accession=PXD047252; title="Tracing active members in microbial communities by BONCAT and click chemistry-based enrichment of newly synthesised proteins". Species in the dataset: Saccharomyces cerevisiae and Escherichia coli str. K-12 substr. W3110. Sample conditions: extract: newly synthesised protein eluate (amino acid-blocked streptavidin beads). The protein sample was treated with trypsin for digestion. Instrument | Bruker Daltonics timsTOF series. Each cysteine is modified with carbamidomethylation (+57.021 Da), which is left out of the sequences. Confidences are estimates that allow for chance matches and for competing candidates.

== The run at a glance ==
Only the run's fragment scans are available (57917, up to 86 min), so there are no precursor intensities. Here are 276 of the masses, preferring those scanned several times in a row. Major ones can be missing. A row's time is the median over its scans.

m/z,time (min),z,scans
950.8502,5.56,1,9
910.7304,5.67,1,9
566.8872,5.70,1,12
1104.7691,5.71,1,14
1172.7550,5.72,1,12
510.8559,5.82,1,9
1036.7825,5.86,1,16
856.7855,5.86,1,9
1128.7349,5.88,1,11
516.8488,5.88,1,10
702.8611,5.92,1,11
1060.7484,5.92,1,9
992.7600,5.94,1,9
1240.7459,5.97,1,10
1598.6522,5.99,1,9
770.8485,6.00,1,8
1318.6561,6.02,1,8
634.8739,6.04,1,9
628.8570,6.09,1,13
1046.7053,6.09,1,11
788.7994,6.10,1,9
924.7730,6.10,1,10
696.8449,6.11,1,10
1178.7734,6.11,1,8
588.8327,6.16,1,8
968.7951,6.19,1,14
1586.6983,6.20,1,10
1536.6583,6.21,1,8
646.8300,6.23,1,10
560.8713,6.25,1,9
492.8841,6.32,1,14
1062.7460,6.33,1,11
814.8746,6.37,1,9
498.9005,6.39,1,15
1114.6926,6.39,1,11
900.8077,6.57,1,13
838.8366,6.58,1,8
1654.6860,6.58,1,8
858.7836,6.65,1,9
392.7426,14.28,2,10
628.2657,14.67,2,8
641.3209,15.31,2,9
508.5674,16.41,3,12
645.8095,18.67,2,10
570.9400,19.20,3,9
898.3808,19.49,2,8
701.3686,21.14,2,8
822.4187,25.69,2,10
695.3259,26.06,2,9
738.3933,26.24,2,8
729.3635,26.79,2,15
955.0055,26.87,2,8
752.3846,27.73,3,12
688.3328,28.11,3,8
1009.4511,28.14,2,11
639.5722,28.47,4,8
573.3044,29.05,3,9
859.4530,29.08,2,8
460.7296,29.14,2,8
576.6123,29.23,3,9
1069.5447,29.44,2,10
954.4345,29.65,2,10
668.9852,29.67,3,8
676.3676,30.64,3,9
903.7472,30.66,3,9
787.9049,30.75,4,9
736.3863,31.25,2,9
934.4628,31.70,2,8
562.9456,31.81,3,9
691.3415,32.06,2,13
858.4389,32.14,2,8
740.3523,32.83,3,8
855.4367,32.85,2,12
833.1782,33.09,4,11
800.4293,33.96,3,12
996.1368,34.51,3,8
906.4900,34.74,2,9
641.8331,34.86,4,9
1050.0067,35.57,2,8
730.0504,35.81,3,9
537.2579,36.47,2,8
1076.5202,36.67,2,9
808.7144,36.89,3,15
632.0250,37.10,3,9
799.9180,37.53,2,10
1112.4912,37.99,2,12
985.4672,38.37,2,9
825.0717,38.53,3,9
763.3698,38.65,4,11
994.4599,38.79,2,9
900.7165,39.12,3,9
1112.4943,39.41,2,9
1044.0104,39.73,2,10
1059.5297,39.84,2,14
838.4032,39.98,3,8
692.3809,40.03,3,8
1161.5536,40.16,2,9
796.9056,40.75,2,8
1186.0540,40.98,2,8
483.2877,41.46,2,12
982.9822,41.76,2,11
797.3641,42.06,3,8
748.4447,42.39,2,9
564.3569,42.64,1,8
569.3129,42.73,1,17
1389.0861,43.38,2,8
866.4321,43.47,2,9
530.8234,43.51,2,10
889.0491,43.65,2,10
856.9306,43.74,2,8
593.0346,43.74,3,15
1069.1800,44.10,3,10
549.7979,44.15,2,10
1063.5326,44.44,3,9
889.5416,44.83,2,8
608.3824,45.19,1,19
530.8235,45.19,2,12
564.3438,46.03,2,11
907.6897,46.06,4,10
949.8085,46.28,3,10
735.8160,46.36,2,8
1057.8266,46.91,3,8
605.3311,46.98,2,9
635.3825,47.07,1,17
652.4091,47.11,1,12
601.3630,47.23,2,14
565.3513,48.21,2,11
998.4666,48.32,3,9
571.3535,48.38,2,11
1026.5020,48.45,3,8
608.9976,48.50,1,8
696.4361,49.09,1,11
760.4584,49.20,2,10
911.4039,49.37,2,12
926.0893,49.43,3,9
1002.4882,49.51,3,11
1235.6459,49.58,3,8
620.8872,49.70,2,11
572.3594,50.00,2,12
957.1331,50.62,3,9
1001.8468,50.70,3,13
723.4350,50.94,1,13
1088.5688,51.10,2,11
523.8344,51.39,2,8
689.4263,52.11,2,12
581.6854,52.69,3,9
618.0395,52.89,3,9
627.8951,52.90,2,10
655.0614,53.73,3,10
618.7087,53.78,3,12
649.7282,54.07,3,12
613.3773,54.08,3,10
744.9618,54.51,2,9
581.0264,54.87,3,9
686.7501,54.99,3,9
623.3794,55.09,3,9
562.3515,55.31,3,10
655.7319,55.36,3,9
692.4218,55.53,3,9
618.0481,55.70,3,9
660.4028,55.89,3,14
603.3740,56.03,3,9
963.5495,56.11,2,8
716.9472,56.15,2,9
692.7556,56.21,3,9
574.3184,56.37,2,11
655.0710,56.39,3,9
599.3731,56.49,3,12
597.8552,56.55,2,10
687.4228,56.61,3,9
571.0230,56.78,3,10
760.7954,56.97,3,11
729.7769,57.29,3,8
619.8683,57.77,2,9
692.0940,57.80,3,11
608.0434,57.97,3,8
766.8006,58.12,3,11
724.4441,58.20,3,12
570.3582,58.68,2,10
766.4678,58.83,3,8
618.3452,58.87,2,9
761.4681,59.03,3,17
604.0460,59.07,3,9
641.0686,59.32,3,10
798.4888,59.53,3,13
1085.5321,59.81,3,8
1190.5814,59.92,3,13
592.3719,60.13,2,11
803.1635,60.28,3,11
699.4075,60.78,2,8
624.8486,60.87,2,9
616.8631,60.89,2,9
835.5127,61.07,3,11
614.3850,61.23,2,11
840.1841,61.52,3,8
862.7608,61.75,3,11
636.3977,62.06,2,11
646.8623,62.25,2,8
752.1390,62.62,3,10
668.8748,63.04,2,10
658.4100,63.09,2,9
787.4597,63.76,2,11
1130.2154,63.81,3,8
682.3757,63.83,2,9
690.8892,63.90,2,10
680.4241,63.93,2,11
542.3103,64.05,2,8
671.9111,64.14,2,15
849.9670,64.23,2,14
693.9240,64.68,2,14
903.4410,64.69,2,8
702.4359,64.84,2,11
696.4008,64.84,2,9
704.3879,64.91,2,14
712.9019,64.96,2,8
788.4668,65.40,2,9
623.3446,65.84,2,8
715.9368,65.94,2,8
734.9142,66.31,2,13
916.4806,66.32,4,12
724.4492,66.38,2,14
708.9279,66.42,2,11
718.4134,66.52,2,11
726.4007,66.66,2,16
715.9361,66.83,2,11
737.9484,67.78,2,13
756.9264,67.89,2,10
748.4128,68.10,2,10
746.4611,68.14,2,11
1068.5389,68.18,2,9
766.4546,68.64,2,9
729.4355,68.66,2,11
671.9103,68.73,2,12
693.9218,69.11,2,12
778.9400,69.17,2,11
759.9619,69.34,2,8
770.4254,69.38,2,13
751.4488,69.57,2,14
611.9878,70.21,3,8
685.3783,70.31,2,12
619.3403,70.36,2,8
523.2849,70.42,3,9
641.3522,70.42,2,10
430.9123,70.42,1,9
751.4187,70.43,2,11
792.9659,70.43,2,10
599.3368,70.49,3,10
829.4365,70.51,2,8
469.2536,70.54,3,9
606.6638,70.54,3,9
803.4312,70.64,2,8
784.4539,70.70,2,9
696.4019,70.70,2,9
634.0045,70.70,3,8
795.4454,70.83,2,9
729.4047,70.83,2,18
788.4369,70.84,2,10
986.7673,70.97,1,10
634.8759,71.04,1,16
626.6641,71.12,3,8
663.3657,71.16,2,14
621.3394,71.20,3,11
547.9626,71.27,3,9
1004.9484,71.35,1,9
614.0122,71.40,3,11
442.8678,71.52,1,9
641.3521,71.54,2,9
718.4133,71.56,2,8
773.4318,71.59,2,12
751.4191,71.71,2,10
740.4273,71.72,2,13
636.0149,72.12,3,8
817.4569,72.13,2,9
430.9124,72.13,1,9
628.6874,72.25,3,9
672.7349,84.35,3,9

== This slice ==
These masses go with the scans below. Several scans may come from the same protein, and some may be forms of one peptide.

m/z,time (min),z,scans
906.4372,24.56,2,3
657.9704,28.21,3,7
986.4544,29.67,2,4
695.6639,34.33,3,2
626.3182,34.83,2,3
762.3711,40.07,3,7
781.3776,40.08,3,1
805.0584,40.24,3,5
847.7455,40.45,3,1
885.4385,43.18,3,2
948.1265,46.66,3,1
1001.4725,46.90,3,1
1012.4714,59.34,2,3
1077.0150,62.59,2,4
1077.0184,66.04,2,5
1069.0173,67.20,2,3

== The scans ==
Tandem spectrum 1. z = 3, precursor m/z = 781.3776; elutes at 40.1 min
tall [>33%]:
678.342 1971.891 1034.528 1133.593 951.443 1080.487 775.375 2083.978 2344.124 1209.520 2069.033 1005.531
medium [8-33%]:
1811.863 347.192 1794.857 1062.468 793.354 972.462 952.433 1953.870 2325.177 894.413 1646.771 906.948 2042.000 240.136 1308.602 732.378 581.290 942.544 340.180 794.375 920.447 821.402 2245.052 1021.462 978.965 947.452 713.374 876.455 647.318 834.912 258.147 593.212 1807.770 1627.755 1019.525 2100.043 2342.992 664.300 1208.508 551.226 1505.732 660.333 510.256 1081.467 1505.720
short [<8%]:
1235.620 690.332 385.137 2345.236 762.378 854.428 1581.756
Suggested sequence: GSLLCFDKLVEEGTDPAYAEK
Match probability: 99%
Source protein: Ketol-acid reductoisomerase (NADP(+)) (ilvC, P05793)
Assigned peaks:
240.136: b3-H2O
258.147: b3
347.192: y3
510.256: y4
551.226: int. CFDK
581.290: y5
660.333: y6-H2O
678.342: y6
775.375: b14++
793.354: b7
894.413: y8
951.443: y9
1034.528: b9
1062.468: y10-H2O
1080.487: y10
1133.593: b10
1209.520: y11
1308.602: y12
1646.771: b15-H2O
1794.857: y16-NH3
1811.863: y16
1953.870: y17-H2O
1971.891: y17

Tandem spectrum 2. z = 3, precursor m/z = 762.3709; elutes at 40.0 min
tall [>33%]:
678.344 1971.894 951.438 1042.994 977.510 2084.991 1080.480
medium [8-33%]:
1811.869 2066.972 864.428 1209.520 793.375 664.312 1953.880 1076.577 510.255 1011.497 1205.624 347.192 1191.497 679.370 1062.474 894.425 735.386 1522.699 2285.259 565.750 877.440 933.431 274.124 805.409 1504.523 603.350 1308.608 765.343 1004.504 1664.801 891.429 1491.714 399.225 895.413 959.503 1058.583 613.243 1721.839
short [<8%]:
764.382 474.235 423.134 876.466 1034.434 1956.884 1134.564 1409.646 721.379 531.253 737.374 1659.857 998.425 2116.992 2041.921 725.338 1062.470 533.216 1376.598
Compared with scan 1, the neutral mass is about 57.02 Da lighter. Recurring here: scan 1's y6, y8, y9, y10, y11, y12, y16 and y17. Shifted by that mass: that scan's b9 to 977.510 (b8 here), b10 to 1076.577 (b9 here).
Suggested sequence: SLLCFDKLVEEGTDPAYAEK
Match probability: 99%
Source protein: Ketol-acid reductoisomerase (NADP(+)) (ilvC, P05793)
Assigned peaks:
274.124: int. LC
347.192: y3
423.134: int. CFD
474.235: b4
510.255: y4
678.344: y6
793.375: y7
864.428: b7
894.425: y8
933.431: y9-H2O
951.438: y9
959.503: b8-H2O
977.510: b8
1042.994: y18++
1062.474: y10-H2O
1076.577: b9
1080.480: y10
1205.624: b10
1209.520: y11
1308.608: y12
1664.801: y15
1811.869: y16
1953.880: y17-H2O
1971.894: y17
2066.972: y18-H2O
2084.991: y18

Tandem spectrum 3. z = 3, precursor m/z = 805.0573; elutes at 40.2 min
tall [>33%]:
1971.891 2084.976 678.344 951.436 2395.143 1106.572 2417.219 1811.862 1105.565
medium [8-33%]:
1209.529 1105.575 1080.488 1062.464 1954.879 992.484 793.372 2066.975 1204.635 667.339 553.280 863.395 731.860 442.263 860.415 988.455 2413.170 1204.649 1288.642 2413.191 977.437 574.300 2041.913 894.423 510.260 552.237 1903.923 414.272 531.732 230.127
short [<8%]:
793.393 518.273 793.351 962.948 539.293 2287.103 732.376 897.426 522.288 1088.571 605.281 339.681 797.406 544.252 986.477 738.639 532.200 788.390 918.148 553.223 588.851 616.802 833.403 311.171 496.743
Compared with scan 1, this peptide measures about 71.04 Da heavier. Recurring here: that scan's y4, y6, y8, y9, y10, y11, y16 and y17. Shifted by that mass: that scan's b9 to 1105.575 (b10 here), b10 to 1204.635 (b11 here).
Suggested sequence: AGSLLCFDKLVEEGTDPAYAEK
Match probability: 99%
Source protein: Ketol-acid reductoisomerase (NADP(+)) (ilvC, P05793)
Assigned peaks:
311.171: b4-H2O
339.681: y6++
414.272: a5
442.263: b5
496.743: b9++
510.260: y4
531.732: y10-H2O++
553.280: b10++
667.339: b12++
678.344: y6
731.860: b13++
793.372: y7
894.423: y8
897.426: y16-H2O++
951.436: y9
977.437: y17-H2O++
992.484: b9
1062.464: y10-H2O
1080.488: y10
1105.575: b10
1204.635: b11
1209.529: y11
1811.862: y16
1903.923: b18
1954.879: y17-NH3
1971.891: y17
2066.975: b19
2084.976: y18

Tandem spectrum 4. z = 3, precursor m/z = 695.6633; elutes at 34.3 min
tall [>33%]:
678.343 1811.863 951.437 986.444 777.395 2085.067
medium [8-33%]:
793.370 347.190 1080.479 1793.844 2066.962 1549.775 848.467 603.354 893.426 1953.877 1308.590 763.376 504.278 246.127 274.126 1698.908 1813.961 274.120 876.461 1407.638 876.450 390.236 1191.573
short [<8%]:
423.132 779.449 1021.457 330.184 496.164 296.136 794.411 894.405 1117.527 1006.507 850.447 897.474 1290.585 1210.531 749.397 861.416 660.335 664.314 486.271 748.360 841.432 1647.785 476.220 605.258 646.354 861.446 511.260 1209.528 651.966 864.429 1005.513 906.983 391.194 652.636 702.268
Compared with scan 2, the neutral mass is about 200.12 Da lighter. The peaks in common include scan 2's y6, y7, y8, y9, y10, y11, y12 and y16. Shifted by that mass: scan 2's b4 to 274.120 (b2 here), b7 to 664.314 (b5 here), b8 to 777.395 (b6 here), b9 to 876.461 (b7 here), b10 to 1005.513 (b8 here).
Suggested sequence: LCFDKLVEEGTDPAYAEK
Match probability: 99%
Source protein: Ketol-acid reductoisomerase (NADP(+)) (ilvC, P05793)
Assigned peaks:
246.127: a2
274.120: b2
347.190: y3
391.194: int. FDK
423.132: int. CFD
476.220: y9++
504.278: int. FDKL
605.258: y11++
660.335: y6-H2O
664.314: b5
678.343: y6
749.397: a6
777.395: b6
793.370: y7
848.467: a7
876.461: b7
894.405: y8
951.437: y9
986.444: y17++
1005.513: b8
1080.479: y10
1117.527: b9-NH3
1191.573: b10
1209.528: y11
1210.531: y11 M+1
1290.585: y12-H2O
1308.590: y12
1407.638: b12
1549.775: y14
1647.785: y15-NH3
1793.844: y16-H2O
1811.863: y16
1953.877: y17-H2O

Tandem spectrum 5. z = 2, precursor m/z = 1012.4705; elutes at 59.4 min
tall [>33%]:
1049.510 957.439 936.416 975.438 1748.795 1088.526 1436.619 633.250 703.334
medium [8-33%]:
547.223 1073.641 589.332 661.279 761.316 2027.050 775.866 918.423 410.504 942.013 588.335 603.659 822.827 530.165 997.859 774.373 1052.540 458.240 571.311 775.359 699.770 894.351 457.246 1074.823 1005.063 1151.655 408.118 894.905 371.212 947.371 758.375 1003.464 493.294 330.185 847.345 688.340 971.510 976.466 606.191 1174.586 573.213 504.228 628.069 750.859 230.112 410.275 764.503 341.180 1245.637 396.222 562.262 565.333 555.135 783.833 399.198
Suggested sequence: SDLMGEQTILCGMLQAGSL
Match probability: 80%
Source protein: Ketol-acid reductoisomerase (NADP(+)) (ilvC, P05793), if the peptide is right
Assigned peaks:
230.112: int. QT
457.246: y5-H2O
571.311: y6-NH3
588.335: y6
633.250: b6
758.375: y8-H2O
761.316: b7
918.423: y9-H2O
936.416: y9
957.439: b9-H2O
975.438: b9
1003.464: parent-H2O++
1049.510: y10
1088.526: b10
1245.637: y12-H2O
1436.619: b13
1748.795: b16

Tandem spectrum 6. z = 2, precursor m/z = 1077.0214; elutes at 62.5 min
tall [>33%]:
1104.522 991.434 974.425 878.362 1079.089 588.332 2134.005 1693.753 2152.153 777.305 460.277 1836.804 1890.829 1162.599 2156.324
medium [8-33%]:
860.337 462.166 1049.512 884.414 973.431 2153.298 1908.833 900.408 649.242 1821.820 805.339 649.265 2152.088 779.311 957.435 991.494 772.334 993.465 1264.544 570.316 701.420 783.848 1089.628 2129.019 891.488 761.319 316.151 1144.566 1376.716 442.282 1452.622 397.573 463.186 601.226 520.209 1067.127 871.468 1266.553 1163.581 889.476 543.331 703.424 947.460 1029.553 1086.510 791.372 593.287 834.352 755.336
Suggested sequence: SDLM[+15.9949]GEQTILCGMLQAGSLL
Match probability: 99%
Source protein: Ketol-acid reductoisomerase (NADP(+)) (ilvC, P05793)
Assigned peaks:
316.151: b3
460.277: y5
462.166: int. M[+15.9949]GEQ
463.186: b4
520.209: b5
570.316: y6-H2O
588.332: y6
649.242: b6
701.420: y7
777.305: b7
860.337: b8-H2O
871.468: y9-H2O
878.362: b8
889.476: y9
973.431: b9-H2O
974.425: b9-NH3
991.434: b9
1049.512: y10
1086.510: b10-H2O
1104.522: b10
1144.566: y11-H2O
1162.599: y11
1264.544: b11
1376.716: y13
1452.622: b13
1693.753: b15
1821.820: b17
1890.829: b18-H2O
1908.833: b18

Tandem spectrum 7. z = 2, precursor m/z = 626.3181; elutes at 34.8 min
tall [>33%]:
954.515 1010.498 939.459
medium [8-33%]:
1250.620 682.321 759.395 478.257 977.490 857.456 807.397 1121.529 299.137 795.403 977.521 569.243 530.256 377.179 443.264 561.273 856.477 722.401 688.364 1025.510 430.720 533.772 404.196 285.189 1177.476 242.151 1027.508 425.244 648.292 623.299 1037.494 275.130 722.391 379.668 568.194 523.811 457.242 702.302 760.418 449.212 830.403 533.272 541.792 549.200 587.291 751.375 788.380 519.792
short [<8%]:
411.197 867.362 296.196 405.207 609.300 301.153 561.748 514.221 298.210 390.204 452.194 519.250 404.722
Suggested sequence: LQAGSLLCFDK
Match probability: 99%
Source protein: Ketol-acid reductoisomerase (NADP(+)) (ilvC, P05793)
Assigned peaks:
242.151: b2
285.189: a3
457.242: b5
561.273: y10-NH3++
569.243: y4
682.321: y5
795.403: y6
939.459: y8
1010.498: y9
1121.529: y10-NH3

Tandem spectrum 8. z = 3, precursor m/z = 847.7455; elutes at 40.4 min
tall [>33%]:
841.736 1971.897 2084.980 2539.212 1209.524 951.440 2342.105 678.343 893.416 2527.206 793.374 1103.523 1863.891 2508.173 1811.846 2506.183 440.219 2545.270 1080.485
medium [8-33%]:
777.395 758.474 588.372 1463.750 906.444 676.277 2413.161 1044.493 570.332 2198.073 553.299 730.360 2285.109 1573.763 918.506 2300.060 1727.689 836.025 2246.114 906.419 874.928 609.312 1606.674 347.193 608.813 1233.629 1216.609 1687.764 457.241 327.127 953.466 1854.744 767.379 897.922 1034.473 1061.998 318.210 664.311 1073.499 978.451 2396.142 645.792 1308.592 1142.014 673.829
Compared with scan 3, this peptide measures about 128.06 Da heavier. Recurring here: that scan's y6, y7, y9, y10, y11, y16, y17 and y18. Shifted by that mass: that scan's b5 to 570.332 (b6 here), b10 to 1233.629 (b11 here).
Suggested sequence: QAGSLLCFDKLVEEGTDPAYAEK
Match probability: 99%
Source protein: Ketol-acid reductoisomerase (NADP(+)) (ilvC, P05793)
Assigned peaks:
327.127: b4-NH3
347.193: y3
440.219: b5-NH3
457.241: b5
553.299: b6-NH3
570.332: b6
608.813: b11-NH3++
609.312: b11-NH3++ M+1
645.792: y12-H2O++
678.343: y6
730.360: b7
793.374: y7
841.736: parent-H2O+++
874.928: b16++
897.922: y16-NH3++
906.444: y16++
951.440: y9
1034.473: y18-NH3++
1080.485: y10
1103.523: b10-NH3
1209.524: y11
1216.609: b11-NH3
1233.629: b11
1308.592: y12
1573.763: b14-NH3
1811.846: y16
1863.891: b17
1971.897: y17
2084.980: y18
2198.073: y19
2285.109: y20
2342.105: y21
2396.142: y22-NH3
2413.161: y22

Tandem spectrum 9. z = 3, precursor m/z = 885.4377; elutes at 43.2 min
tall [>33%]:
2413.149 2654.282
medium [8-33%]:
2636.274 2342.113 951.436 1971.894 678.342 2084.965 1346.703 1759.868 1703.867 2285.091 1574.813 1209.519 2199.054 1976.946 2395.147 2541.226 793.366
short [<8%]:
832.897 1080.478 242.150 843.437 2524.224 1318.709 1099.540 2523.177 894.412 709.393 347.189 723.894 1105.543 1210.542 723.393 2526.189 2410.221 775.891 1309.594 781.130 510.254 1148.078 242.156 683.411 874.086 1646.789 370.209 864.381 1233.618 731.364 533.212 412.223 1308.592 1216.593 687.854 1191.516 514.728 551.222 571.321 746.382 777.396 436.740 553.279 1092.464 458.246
Against scan 8, this peptide measures about 113.08 Da heavier. Shared peaks include scan 8's y10, y11, y12, y17, y18, y20, y21 and y22. Shifted by that mass: that scan's b6 to 683.411 (b7 here), b7 to 843.437 (b8 here), b11 to 1346.703 (b12 here), b17 to 1976.946 (b18 here).
Suggested sequence: LQAGSLLCFDKLVEEGTDPAYAEK
Match probability: 99%
Source protein: Ketol-acid reductoisomerase (NADP(+)) (ilvC, P05793)
Assigned peaks:
242.150: b2
347.189: y3
370.209: b4
510.254: y4
551.222: int. CFDK
678.342: y6
683.411: b7
723.393: b13++
723.894: b13++ M+1
793.366: y7
832.897: y15++
843.437: b8
894.412: y8
951.436: y9
1080.478: y10
1099.540: y19++
1105.543: b10
1191.516: y11-H2O
1209.519: y11
1216.593: b11-NH3
1233.618: b11
1308.592: y12
1309.594: y12 M+1
1318.709: a12
1346.703: b12
1574.813: b14
1646.789: y15-H2O
1703.867: b15
1971.894: y17
1976.946: b18
2084.965: y18
2285.091: y20
2342.113: y21
2395.147: y22-H2O
2413.149: y22
2523.177: y23-H2O
2524.224: y23-NH3
2541.226: y23
2654.282: parent

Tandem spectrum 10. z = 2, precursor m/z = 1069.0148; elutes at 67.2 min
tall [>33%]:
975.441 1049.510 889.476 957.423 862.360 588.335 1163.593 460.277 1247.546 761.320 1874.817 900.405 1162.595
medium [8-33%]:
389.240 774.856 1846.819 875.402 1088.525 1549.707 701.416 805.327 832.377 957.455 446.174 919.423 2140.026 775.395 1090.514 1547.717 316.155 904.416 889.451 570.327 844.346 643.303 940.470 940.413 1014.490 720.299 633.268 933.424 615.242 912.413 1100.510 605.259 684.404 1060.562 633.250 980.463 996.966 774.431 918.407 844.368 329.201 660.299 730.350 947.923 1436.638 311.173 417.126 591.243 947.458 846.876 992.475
Relative to scan 6, this peptide measures about 16.01 Da lighter. Recurring here: that scan's b3, y5, y6, y7, y9, y10 and y11. Moved by the same mass: scan 6's b8 to 862.360, b9 to 975.441, b10 to 1088.525, b13 to 1436.638.
Suggested sequence: SDLMGEQTILCGMLQAGSLL
Match probability: 99%
Source protein: Ketol-acid reductoisomerase (NADP(+)) (ilvC, P05793)
Assigned peaks:
316.155: b3
389.240: y4
460.277: y5
570.327: y6-H2O
588.335: y6
605.259: a6
615.242: b6-H2O
633.250: b6
684.404: y7-NH3
701.416: y7
761.320: b7
844.346: b8-H2O
862.360: b8
889.476: y9
957.423: b9-H2O
975.441: b9
1049.510: y10
1088.525: b10
1162.595: y11
1436.638: b13
1549.707: b14
1874.817: b18-H2O

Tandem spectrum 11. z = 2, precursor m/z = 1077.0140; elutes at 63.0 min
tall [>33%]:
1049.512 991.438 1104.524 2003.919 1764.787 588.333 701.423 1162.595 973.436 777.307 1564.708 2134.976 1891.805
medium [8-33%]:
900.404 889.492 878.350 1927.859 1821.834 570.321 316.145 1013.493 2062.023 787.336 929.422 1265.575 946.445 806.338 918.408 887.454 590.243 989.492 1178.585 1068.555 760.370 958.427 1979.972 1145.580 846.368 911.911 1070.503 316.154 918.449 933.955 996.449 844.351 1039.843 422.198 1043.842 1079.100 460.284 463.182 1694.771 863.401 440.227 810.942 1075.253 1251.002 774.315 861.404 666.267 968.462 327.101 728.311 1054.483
The same precursor as scan 6 and at about the same time. Shared peaks include scan 6's b10, b17, y5, y6, y7, y9, y10 and y11.
Suggested sequence: SDLM[+15.9949]GEQTILCGMLQAGSLL
Match probability: 99%
Source protein: Ketol-acid reductoisomerase (NADP(+)) (ilvC, P05793)
Assigned peaks:
316.154: b3
460.284: y5
463.182: b4
570.321: y6-H2O
588.333: y6
701.423: y7
777.307: b7
878.350: b8
889.492: y9
973.436: b9-H2O
991.438: b9
1049.512: y10
1104.524: b10
1145.580: y11-NH3
1162.595: y11
1764.787: b16
1821.834: b17
1891.805: b18-NH3
2003.919: b19-H2O

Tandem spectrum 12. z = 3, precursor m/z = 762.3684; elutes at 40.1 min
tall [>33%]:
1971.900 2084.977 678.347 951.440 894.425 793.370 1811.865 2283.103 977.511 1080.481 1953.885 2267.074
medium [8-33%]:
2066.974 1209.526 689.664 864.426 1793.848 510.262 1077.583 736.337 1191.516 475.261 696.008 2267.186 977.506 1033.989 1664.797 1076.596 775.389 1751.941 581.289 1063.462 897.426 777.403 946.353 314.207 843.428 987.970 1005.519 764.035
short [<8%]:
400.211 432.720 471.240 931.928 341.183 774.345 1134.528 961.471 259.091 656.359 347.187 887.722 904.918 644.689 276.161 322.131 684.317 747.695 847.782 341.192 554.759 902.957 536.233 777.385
Same precursor as scan 2 and at about the same time. Recurring here: scan 2's y8, y9, y10, y11, y15, y16, y17 and y18.
Suggested sequence: SLLCFDKLVEEGTDPAYAEK
Match probability: 99%
Source protein: Ketol-acid reductoisomerase (NADP(+)) (ilvC, P05793)
Assigned peaks:
259.091: int. EE
314.207: b3
347.187: y3
432.720: b7++
510.262: y4
581.289: y5
678.347: y6
736.337: b6
775.389: y14++
793.370: y7
864.426: b7
894.425: y8
897.426: y16-H2O++
951.440: y9
977.511: b8
1033.989: y18-H2O++
1063.462: y10-NH3
1080.481: y10
1191.516: y11-H2O
1209.526: y11
1664.797: y15
1793.848: y16-H2O
1811.865: y16
1953.885: y17-H2O
1971.900: y17
2066.974: y18-H2O
2084.977: y18

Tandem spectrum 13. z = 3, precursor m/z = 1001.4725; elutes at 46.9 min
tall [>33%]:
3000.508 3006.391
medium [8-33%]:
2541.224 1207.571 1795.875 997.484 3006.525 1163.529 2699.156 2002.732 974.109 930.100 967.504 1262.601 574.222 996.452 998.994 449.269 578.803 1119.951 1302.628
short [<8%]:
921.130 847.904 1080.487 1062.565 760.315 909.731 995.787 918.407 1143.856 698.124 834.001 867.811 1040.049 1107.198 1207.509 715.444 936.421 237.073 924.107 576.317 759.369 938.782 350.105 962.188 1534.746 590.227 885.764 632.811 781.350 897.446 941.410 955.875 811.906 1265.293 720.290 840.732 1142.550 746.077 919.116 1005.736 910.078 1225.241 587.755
Suggested sequence: CGMLQAGSLLCFDKLVEEGTDPAYAEK
Match probability: 50%
Source protein: Ketol-acid reductoisomerase (NADP(+)) (ilvC, P05793), if the peptide is right
Assigned peaks:
847.904: b15++
897.446: b16++
918.407: b9
995.787: parent-NH3+++
1080.487: y10
1262.601: y23-NH3++
2541.224: y23

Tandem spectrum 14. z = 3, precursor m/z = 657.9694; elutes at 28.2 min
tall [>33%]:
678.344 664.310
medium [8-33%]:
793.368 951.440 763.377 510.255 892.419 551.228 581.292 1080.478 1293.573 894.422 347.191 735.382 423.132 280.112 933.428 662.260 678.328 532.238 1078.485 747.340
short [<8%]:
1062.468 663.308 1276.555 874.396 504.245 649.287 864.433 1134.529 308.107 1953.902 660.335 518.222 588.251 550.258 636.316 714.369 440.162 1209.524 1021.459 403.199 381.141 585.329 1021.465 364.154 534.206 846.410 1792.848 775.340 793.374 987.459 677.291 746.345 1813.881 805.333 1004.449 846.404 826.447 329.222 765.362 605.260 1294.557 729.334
Against scan 4, the neutral mass is about 113.08 Da lighter. Recurring here: scan 4's y3, y6, y7, y8, y9, y10, y11 and y11++. Shifted by that mass: that scan's b5 to 551.228 (b4 here), b6 to 664.310 (b5 here), b7 to 763.377 (b6 here), b8 to 892.419 (b7 here), b10 to 1078.485 (b9 here).
Suggested sequence: CFDKLVEEGTDPAYAEK
Match probability: 99%
Source protein: Ketol-acid reductoisomerase (NADP(+)) (ilvC, P05793)
Assigned peaks:
280.112: a2
308.107: b2
347.191: y3
403.199: int. PAYA
423.132: b3
510.255: y4
532.238: int. PAYAE
534.206: b4-NH3
551.228: b4
581.292: y5
605.260: y11++
636.316: a5
660.335: y6-H2O
664.310: b5
678.344: y6
735.382: a6
746.345: b6-NH3
763.377: b6
793.374: y7
892.419: b7
894.422: y8
933.428: y9-H2O
951.440: y9
1021.465: b8
1062.468: y10-H2O
1078.485: b9
1080.478: y10
1209.524: y11
1276.555: b11-H2O
1294.557: b11

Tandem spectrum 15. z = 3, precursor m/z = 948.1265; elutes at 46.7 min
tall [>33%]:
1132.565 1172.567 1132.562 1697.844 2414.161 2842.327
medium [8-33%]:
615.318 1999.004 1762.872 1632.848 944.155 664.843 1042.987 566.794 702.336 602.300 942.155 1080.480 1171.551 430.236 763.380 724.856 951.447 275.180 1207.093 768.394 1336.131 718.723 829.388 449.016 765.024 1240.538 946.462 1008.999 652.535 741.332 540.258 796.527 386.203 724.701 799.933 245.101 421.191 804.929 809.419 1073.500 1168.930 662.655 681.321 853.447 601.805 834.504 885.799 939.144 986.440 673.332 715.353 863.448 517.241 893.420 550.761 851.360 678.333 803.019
Against scan 9, the neutral mass is about 188.07 Da heavier. Shared peaks include that scan's y6, y9 and y10. Moved by the same mass: scan 9's b14 to 1762.872 (b16 here).
Suggested sequence: GMLQAGSLLCFDKLVEEGTDPAYAEK
Match probability: 90%
Source protein: Ketol-acid reductoisomerase (NADP(+)) (ilvC, P05793)
Assigned peaks:
540.258: b6-H2O
678.333: y6
702.336: b13-H2O++
853.447: b9-H2O
946.462: b17++
951.447: y9
986.440: y17++
1042.987: y18++
1080.480: y10
1171.551: y21++
1207.093: y22++
1762.872: b16
2842.327: parent

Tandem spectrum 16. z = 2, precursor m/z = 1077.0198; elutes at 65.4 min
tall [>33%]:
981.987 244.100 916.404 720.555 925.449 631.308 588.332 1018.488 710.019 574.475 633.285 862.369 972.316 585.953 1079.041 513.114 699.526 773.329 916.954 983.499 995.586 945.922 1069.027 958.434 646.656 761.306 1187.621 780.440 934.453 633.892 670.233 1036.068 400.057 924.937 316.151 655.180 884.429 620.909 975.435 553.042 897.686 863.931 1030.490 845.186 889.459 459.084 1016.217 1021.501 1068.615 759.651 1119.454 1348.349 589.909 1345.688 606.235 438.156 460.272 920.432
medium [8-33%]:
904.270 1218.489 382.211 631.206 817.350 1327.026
The same precursor as scan 6, but 3 min later. A modification may sit on another residue here, which would move the fragments between the two sites. Recurring here: that scan's b3, y5 and y6.
Suggested sequence: SDLMGEQTILCGM[+15.9949]LQAGSLL
Match probability: 65%
Source protein: Ketol-acid reductoisomerase (NADP(+)) (ilvC, P05793), if the peptide is right
Assigned peaks:
316.151: b3
460.272: y5
588.332: y6
761.306: b7
862.369: b8
975.435: b9

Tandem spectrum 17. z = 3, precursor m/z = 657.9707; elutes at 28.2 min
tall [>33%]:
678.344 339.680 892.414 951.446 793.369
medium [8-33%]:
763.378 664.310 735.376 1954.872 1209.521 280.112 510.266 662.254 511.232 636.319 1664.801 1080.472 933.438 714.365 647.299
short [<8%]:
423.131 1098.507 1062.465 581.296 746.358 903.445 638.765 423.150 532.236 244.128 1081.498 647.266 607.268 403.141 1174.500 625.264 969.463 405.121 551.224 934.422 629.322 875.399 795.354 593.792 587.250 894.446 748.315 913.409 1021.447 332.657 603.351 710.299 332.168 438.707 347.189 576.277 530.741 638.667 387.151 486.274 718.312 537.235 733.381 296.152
Same precursor as scan 14 and at about the same time. Shared peaks include scan 14's y3, y4, y5, y6, y7, y9, y10 and y11.
Suggested sequence: CFDKLVEEGTDPAYAEK
Match probability: 99%
Source protein: Ketol-acid reductoisomerase (NADP(+)) (ilvC, P05793)
Assigned peaks:
244.128: int. DK
280.112: a2
332.657: b5++
339.680: y6++
347.189: y3
403.141: int. EGTD
405.121: b3-H2O
423.131: b3
438.707: y8-H2O++
510.266: y4
511.232: b8++
530.741: b9-H2O++
532.236: y10-NH3++
551.224: b4
581.296: y5
664.310: b5
678.344: y6
746.358: b6-NH3
763.378: b6
793.369: y7
875.399: b7-NH3
892.414: b7
913.409: b16++
933.438: y9-H2O
934.422: y9-NH3
951.446: y9
1021.447: b8
1062.465: y10-H2O
1080.472: y10
1209.521: y11
1664.801: y15

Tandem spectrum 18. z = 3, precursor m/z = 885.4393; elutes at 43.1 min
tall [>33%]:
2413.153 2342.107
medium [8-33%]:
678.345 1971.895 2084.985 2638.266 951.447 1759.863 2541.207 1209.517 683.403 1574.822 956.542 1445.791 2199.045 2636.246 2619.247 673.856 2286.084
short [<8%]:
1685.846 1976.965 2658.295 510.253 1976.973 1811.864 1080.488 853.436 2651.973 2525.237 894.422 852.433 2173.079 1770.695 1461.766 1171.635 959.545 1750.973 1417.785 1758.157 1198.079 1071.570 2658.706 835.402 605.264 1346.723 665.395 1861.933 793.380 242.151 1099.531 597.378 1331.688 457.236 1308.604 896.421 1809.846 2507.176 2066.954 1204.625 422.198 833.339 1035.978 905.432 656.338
The same precursor as scan 9 and at about the same time. Shared peaks include that scan's y11, y12, y17, y18, y19++, y21, y22 and y23.
Suggested sequence: LQAGSLLCFDKLVEEGTDPAYAEK
Match probability: 99%
Source protein: Ketol-acid reductoisomerase (NADP(+)) (ilvC, P05793)
Assigned peaks:
242.151: b2
457.236: b5
510.253: y4
605.264: y11++
665.395: b7-H2O
673.856: b12++
678.345: y6
683.403: b7
793.380: y7
852.433: b15++
894.422: y8
951.447: y9
1080.488: y10
1099.531: y19++
1198.079: y22-H2O++
1209.517: y11
1308.604: y12
1346.723: b12
1417.785: a13
1445.791: b13
1574.822: b14
1685.846: b15-H2O
1811.864: y16
1861.933: b17
1971.895: y17
1976.965: b18
2066.954: y18-H2O
2084.985: y18
2342.107: y21
2413.153: y22
2541.207: y23

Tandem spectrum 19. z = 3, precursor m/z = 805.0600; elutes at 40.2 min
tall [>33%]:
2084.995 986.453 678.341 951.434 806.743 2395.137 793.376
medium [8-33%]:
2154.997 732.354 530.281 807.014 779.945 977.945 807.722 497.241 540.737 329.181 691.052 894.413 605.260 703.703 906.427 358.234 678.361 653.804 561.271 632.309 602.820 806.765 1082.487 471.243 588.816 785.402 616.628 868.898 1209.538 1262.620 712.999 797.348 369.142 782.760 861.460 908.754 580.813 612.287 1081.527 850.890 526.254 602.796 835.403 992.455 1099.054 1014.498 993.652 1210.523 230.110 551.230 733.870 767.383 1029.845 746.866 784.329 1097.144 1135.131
The same precursor as scan 3 and at about the same time. Shared peaks include that scan's y6, y7, y8, y9, y11 and y18.
Suggested sequence: AGSLLCFDKLVEEGTDPAYAEK
Match probability: 90%
Source protein: Ketol-acid reductoisomerase (NADP(+)) (ilvC, P05793)
Assigned peaks:
329.181: b4
471.243: int. LVEE
540.737: y10++
602.820: b11++
605.260: y11++
678.341: y6
793.376: y7
894.413: y8
906.427: y16++
951.434: y9
977.945: y17-NH3++
986.453: y17++
1209.538: y11
2084.995: y18

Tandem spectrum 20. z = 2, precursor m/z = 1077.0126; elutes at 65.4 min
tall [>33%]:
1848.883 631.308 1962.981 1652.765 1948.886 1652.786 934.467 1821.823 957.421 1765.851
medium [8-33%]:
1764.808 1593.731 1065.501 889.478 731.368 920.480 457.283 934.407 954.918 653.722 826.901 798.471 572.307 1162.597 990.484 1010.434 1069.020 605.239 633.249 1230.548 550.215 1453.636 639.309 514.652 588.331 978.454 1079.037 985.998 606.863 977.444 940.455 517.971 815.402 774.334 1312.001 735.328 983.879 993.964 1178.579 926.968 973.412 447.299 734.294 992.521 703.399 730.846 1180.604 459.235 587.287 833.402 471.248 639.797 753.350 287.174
The same precursor as scan 11, but 2 min later. A modification may sit on another residue here, which would move the fragments between the two sites. The peaks in common include that scan's b16, b17 and y6.
Suggested sequence: SDLMGEQTILCGM[+15.9949]LQAGSLL
Match probability: 60%
Source protein: Ketol-acid reductoisomerase (NADP(+)) (ilvC, P05793), if the peptide is right
Assigned peaks:
588.331: y6
633.249: b6
957.421: b9-H2O
1065.501: y10
1178.579: y11
1230.548: b11-H2O
1764.808: b16
1821.823: b17

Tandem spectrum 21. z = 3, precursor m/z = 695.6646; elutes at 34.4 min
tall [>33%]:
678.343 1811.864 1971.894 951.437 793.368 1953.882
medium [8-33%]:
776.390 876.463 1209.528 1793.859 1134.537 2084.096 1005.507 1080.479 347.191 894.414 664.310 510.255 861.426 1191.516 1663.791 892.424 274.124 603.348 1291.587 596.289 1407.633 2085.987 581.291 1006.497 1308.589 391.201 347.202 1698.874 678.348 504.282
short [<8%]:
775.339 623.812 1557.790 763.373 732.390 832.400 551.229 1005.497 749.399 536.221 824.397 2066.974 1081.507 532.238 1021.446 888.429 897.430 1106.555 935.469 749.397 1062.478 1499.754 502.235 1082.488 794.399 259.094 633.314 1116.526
The same precursor as scan 4 and at about the same time. Shared peaks include scan 4's y6, y7, y8, y9, y10, y11, y12 and y16.
Suggested sequence: LCFDKLVEEGTDPAYAEK
Match probability: 99%
Source protein: Ketol-acid reductoisomerase (NADP(+)) (ilvC, P05793)
Assigned peaks:
259.094: int. EE
274.124: b2
347.191: y3
504.282: int. FDKL
510.255: y4
532.238: y10-NH3++
536.221: b4
551.229: int. CFDK
581.291: y5
596.289: b10++
664.310: b5
678.348: y6
793.368: y7
824.397: y15-NH3++
876.463: b7
894.414: y8
897.430: y16-H2O++
951.437: y9
1005.507: b8
1062.478: y10-H2O
1080.479: y10
1106.555: a9
1116.526: b9-H2O
1134.537: b9
1191.516: y11-H2O
1209.528: y11
1308.589: y12
1407.633: b12
1793.859: y16-H2O
1811.864: y16
1953.882: y17-H2O
1971.894: y17

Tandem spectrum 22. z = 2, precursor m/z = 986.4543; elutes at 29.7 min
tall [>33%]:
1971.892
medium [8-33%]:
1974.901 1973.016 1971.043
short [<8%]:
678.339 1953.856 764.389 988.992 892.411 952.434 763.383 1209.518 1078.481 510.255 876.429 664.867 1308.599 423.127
Same neutral mass as scan 17, in a different charge state. Shared peaks include that scan's b3, b6, b7, y4, y6 and y11.
Suggested sequence: CFDKLVEEGTDPAYAEK
Match probability: 90%
Source protein: Ketol-acid reductoisomerase (NADP(+)) (ilvC, P05793)
Assigned peaks:
423.127: b3
510.255: y4
678.339: y6
763.383: b6
892.411: b7
1078.481: b9
1209.518: y11
1308.599: y12
1971.892: parent

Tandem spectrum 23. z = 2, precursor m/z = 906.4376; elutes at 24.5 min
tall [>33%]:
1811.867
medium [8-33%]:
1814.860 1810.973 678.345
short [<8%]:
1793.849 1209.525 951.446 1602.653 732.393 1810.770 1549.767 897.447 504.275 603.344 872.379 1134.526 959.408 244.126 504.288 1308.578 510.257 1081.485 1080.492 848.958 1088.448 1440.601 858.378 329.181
Relative to scan 14, this peptide measures about 160.03 Da lighter. Recurring here: scan 14's y4, y6, y9, y10 and y11. Shifted by that mass: scan 14's b5 to 504.288 (b4 here), b6 to 603.344 (b5 here), b7 to 732.393 (b6 here), b11 to 1134.526 (b10 here).
Suggested sequence: FDKLVEEGTDPAYAEK
Match probability: 90%
Source protein: Ketol-acid reductoisomerase (NADP(+)) (ilvC, P05793)
Assigned peaks:
329.181: y3-H2O
504.288: b4
510.257: y4
603.344: b5
678.345: y6
732.393: b6
897.447: parent-H2O++
951.446: y9
1080.492: y10
1134.526: b10
1209.525: y11
1308.578: y12
1549.767: y14
1811.867: parent

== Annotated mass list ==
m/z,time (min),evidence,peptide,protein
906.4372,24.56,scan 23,FDKLVEEGTDPAYAEK,ilvC
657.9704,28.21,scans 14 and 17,CFDKLVEEGTDPAYAEK,ilvC
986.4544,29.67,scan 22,CFDKLVEEGTDPAYAEK,ilvC
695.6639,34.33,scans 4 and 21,LCFDKLVEEGTDPAYAEK,ilvC
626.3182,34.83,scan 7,LQAGSLLCFDK,ilvC
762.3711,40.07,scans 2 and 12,SLLCFDKLVEEGTDPAYAEK,ilvC
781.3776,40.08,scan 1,GSLLCFDKLVEEGTDPAYAEK,ilvC
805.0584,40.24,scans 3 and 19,AGSLLCFDKLVEEGTDPAYAEK,ilvC
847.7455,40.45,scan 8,QAGSLLCFDKLVEEGTDPAYAEK,ilvC
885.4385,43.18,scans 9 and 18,LQAGSLLCFDKLVEEGTDPAYAEK,ilvC
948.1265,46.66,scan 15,GMLQAGSLLCFDKLVEEGTDPAYAEK,ilvC
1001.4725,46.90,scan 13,CGMLQAGSLLCFDKLVEEGTDPAYAEK (only a guess),"ilvC, if the peptide is right"
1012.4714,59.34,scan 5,SDLMGEQTILCGMLQAGSL (uncertain),"ilvC, if the peptide is right"
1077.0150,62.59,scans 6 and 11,SDLM[+15.9949]GEQTILCGMLQAGSLL,ilvC
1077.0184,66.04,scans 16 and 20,SDLMGEQTILCGM[+15.9949]LQAGSLL (uncertain),"ilvC, if the peptide is right"
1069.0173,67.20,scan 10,SDLMGEQTILCGMLQAGSLL,ilvC

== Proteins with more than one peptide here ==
- Scans 1, 2, 3, 4, 6, 7, 8, 9, 10, 11, 12, 14, 15, 17, 18, 19, 21, 22 and 23: 11 peptides of Ketol-acid reductoisomerase (NADP(+)) (ilvC, P05793). These scans cover residues 216-252 of its 491 residues. Scans 5, 13, 16 and 20 may belong here too.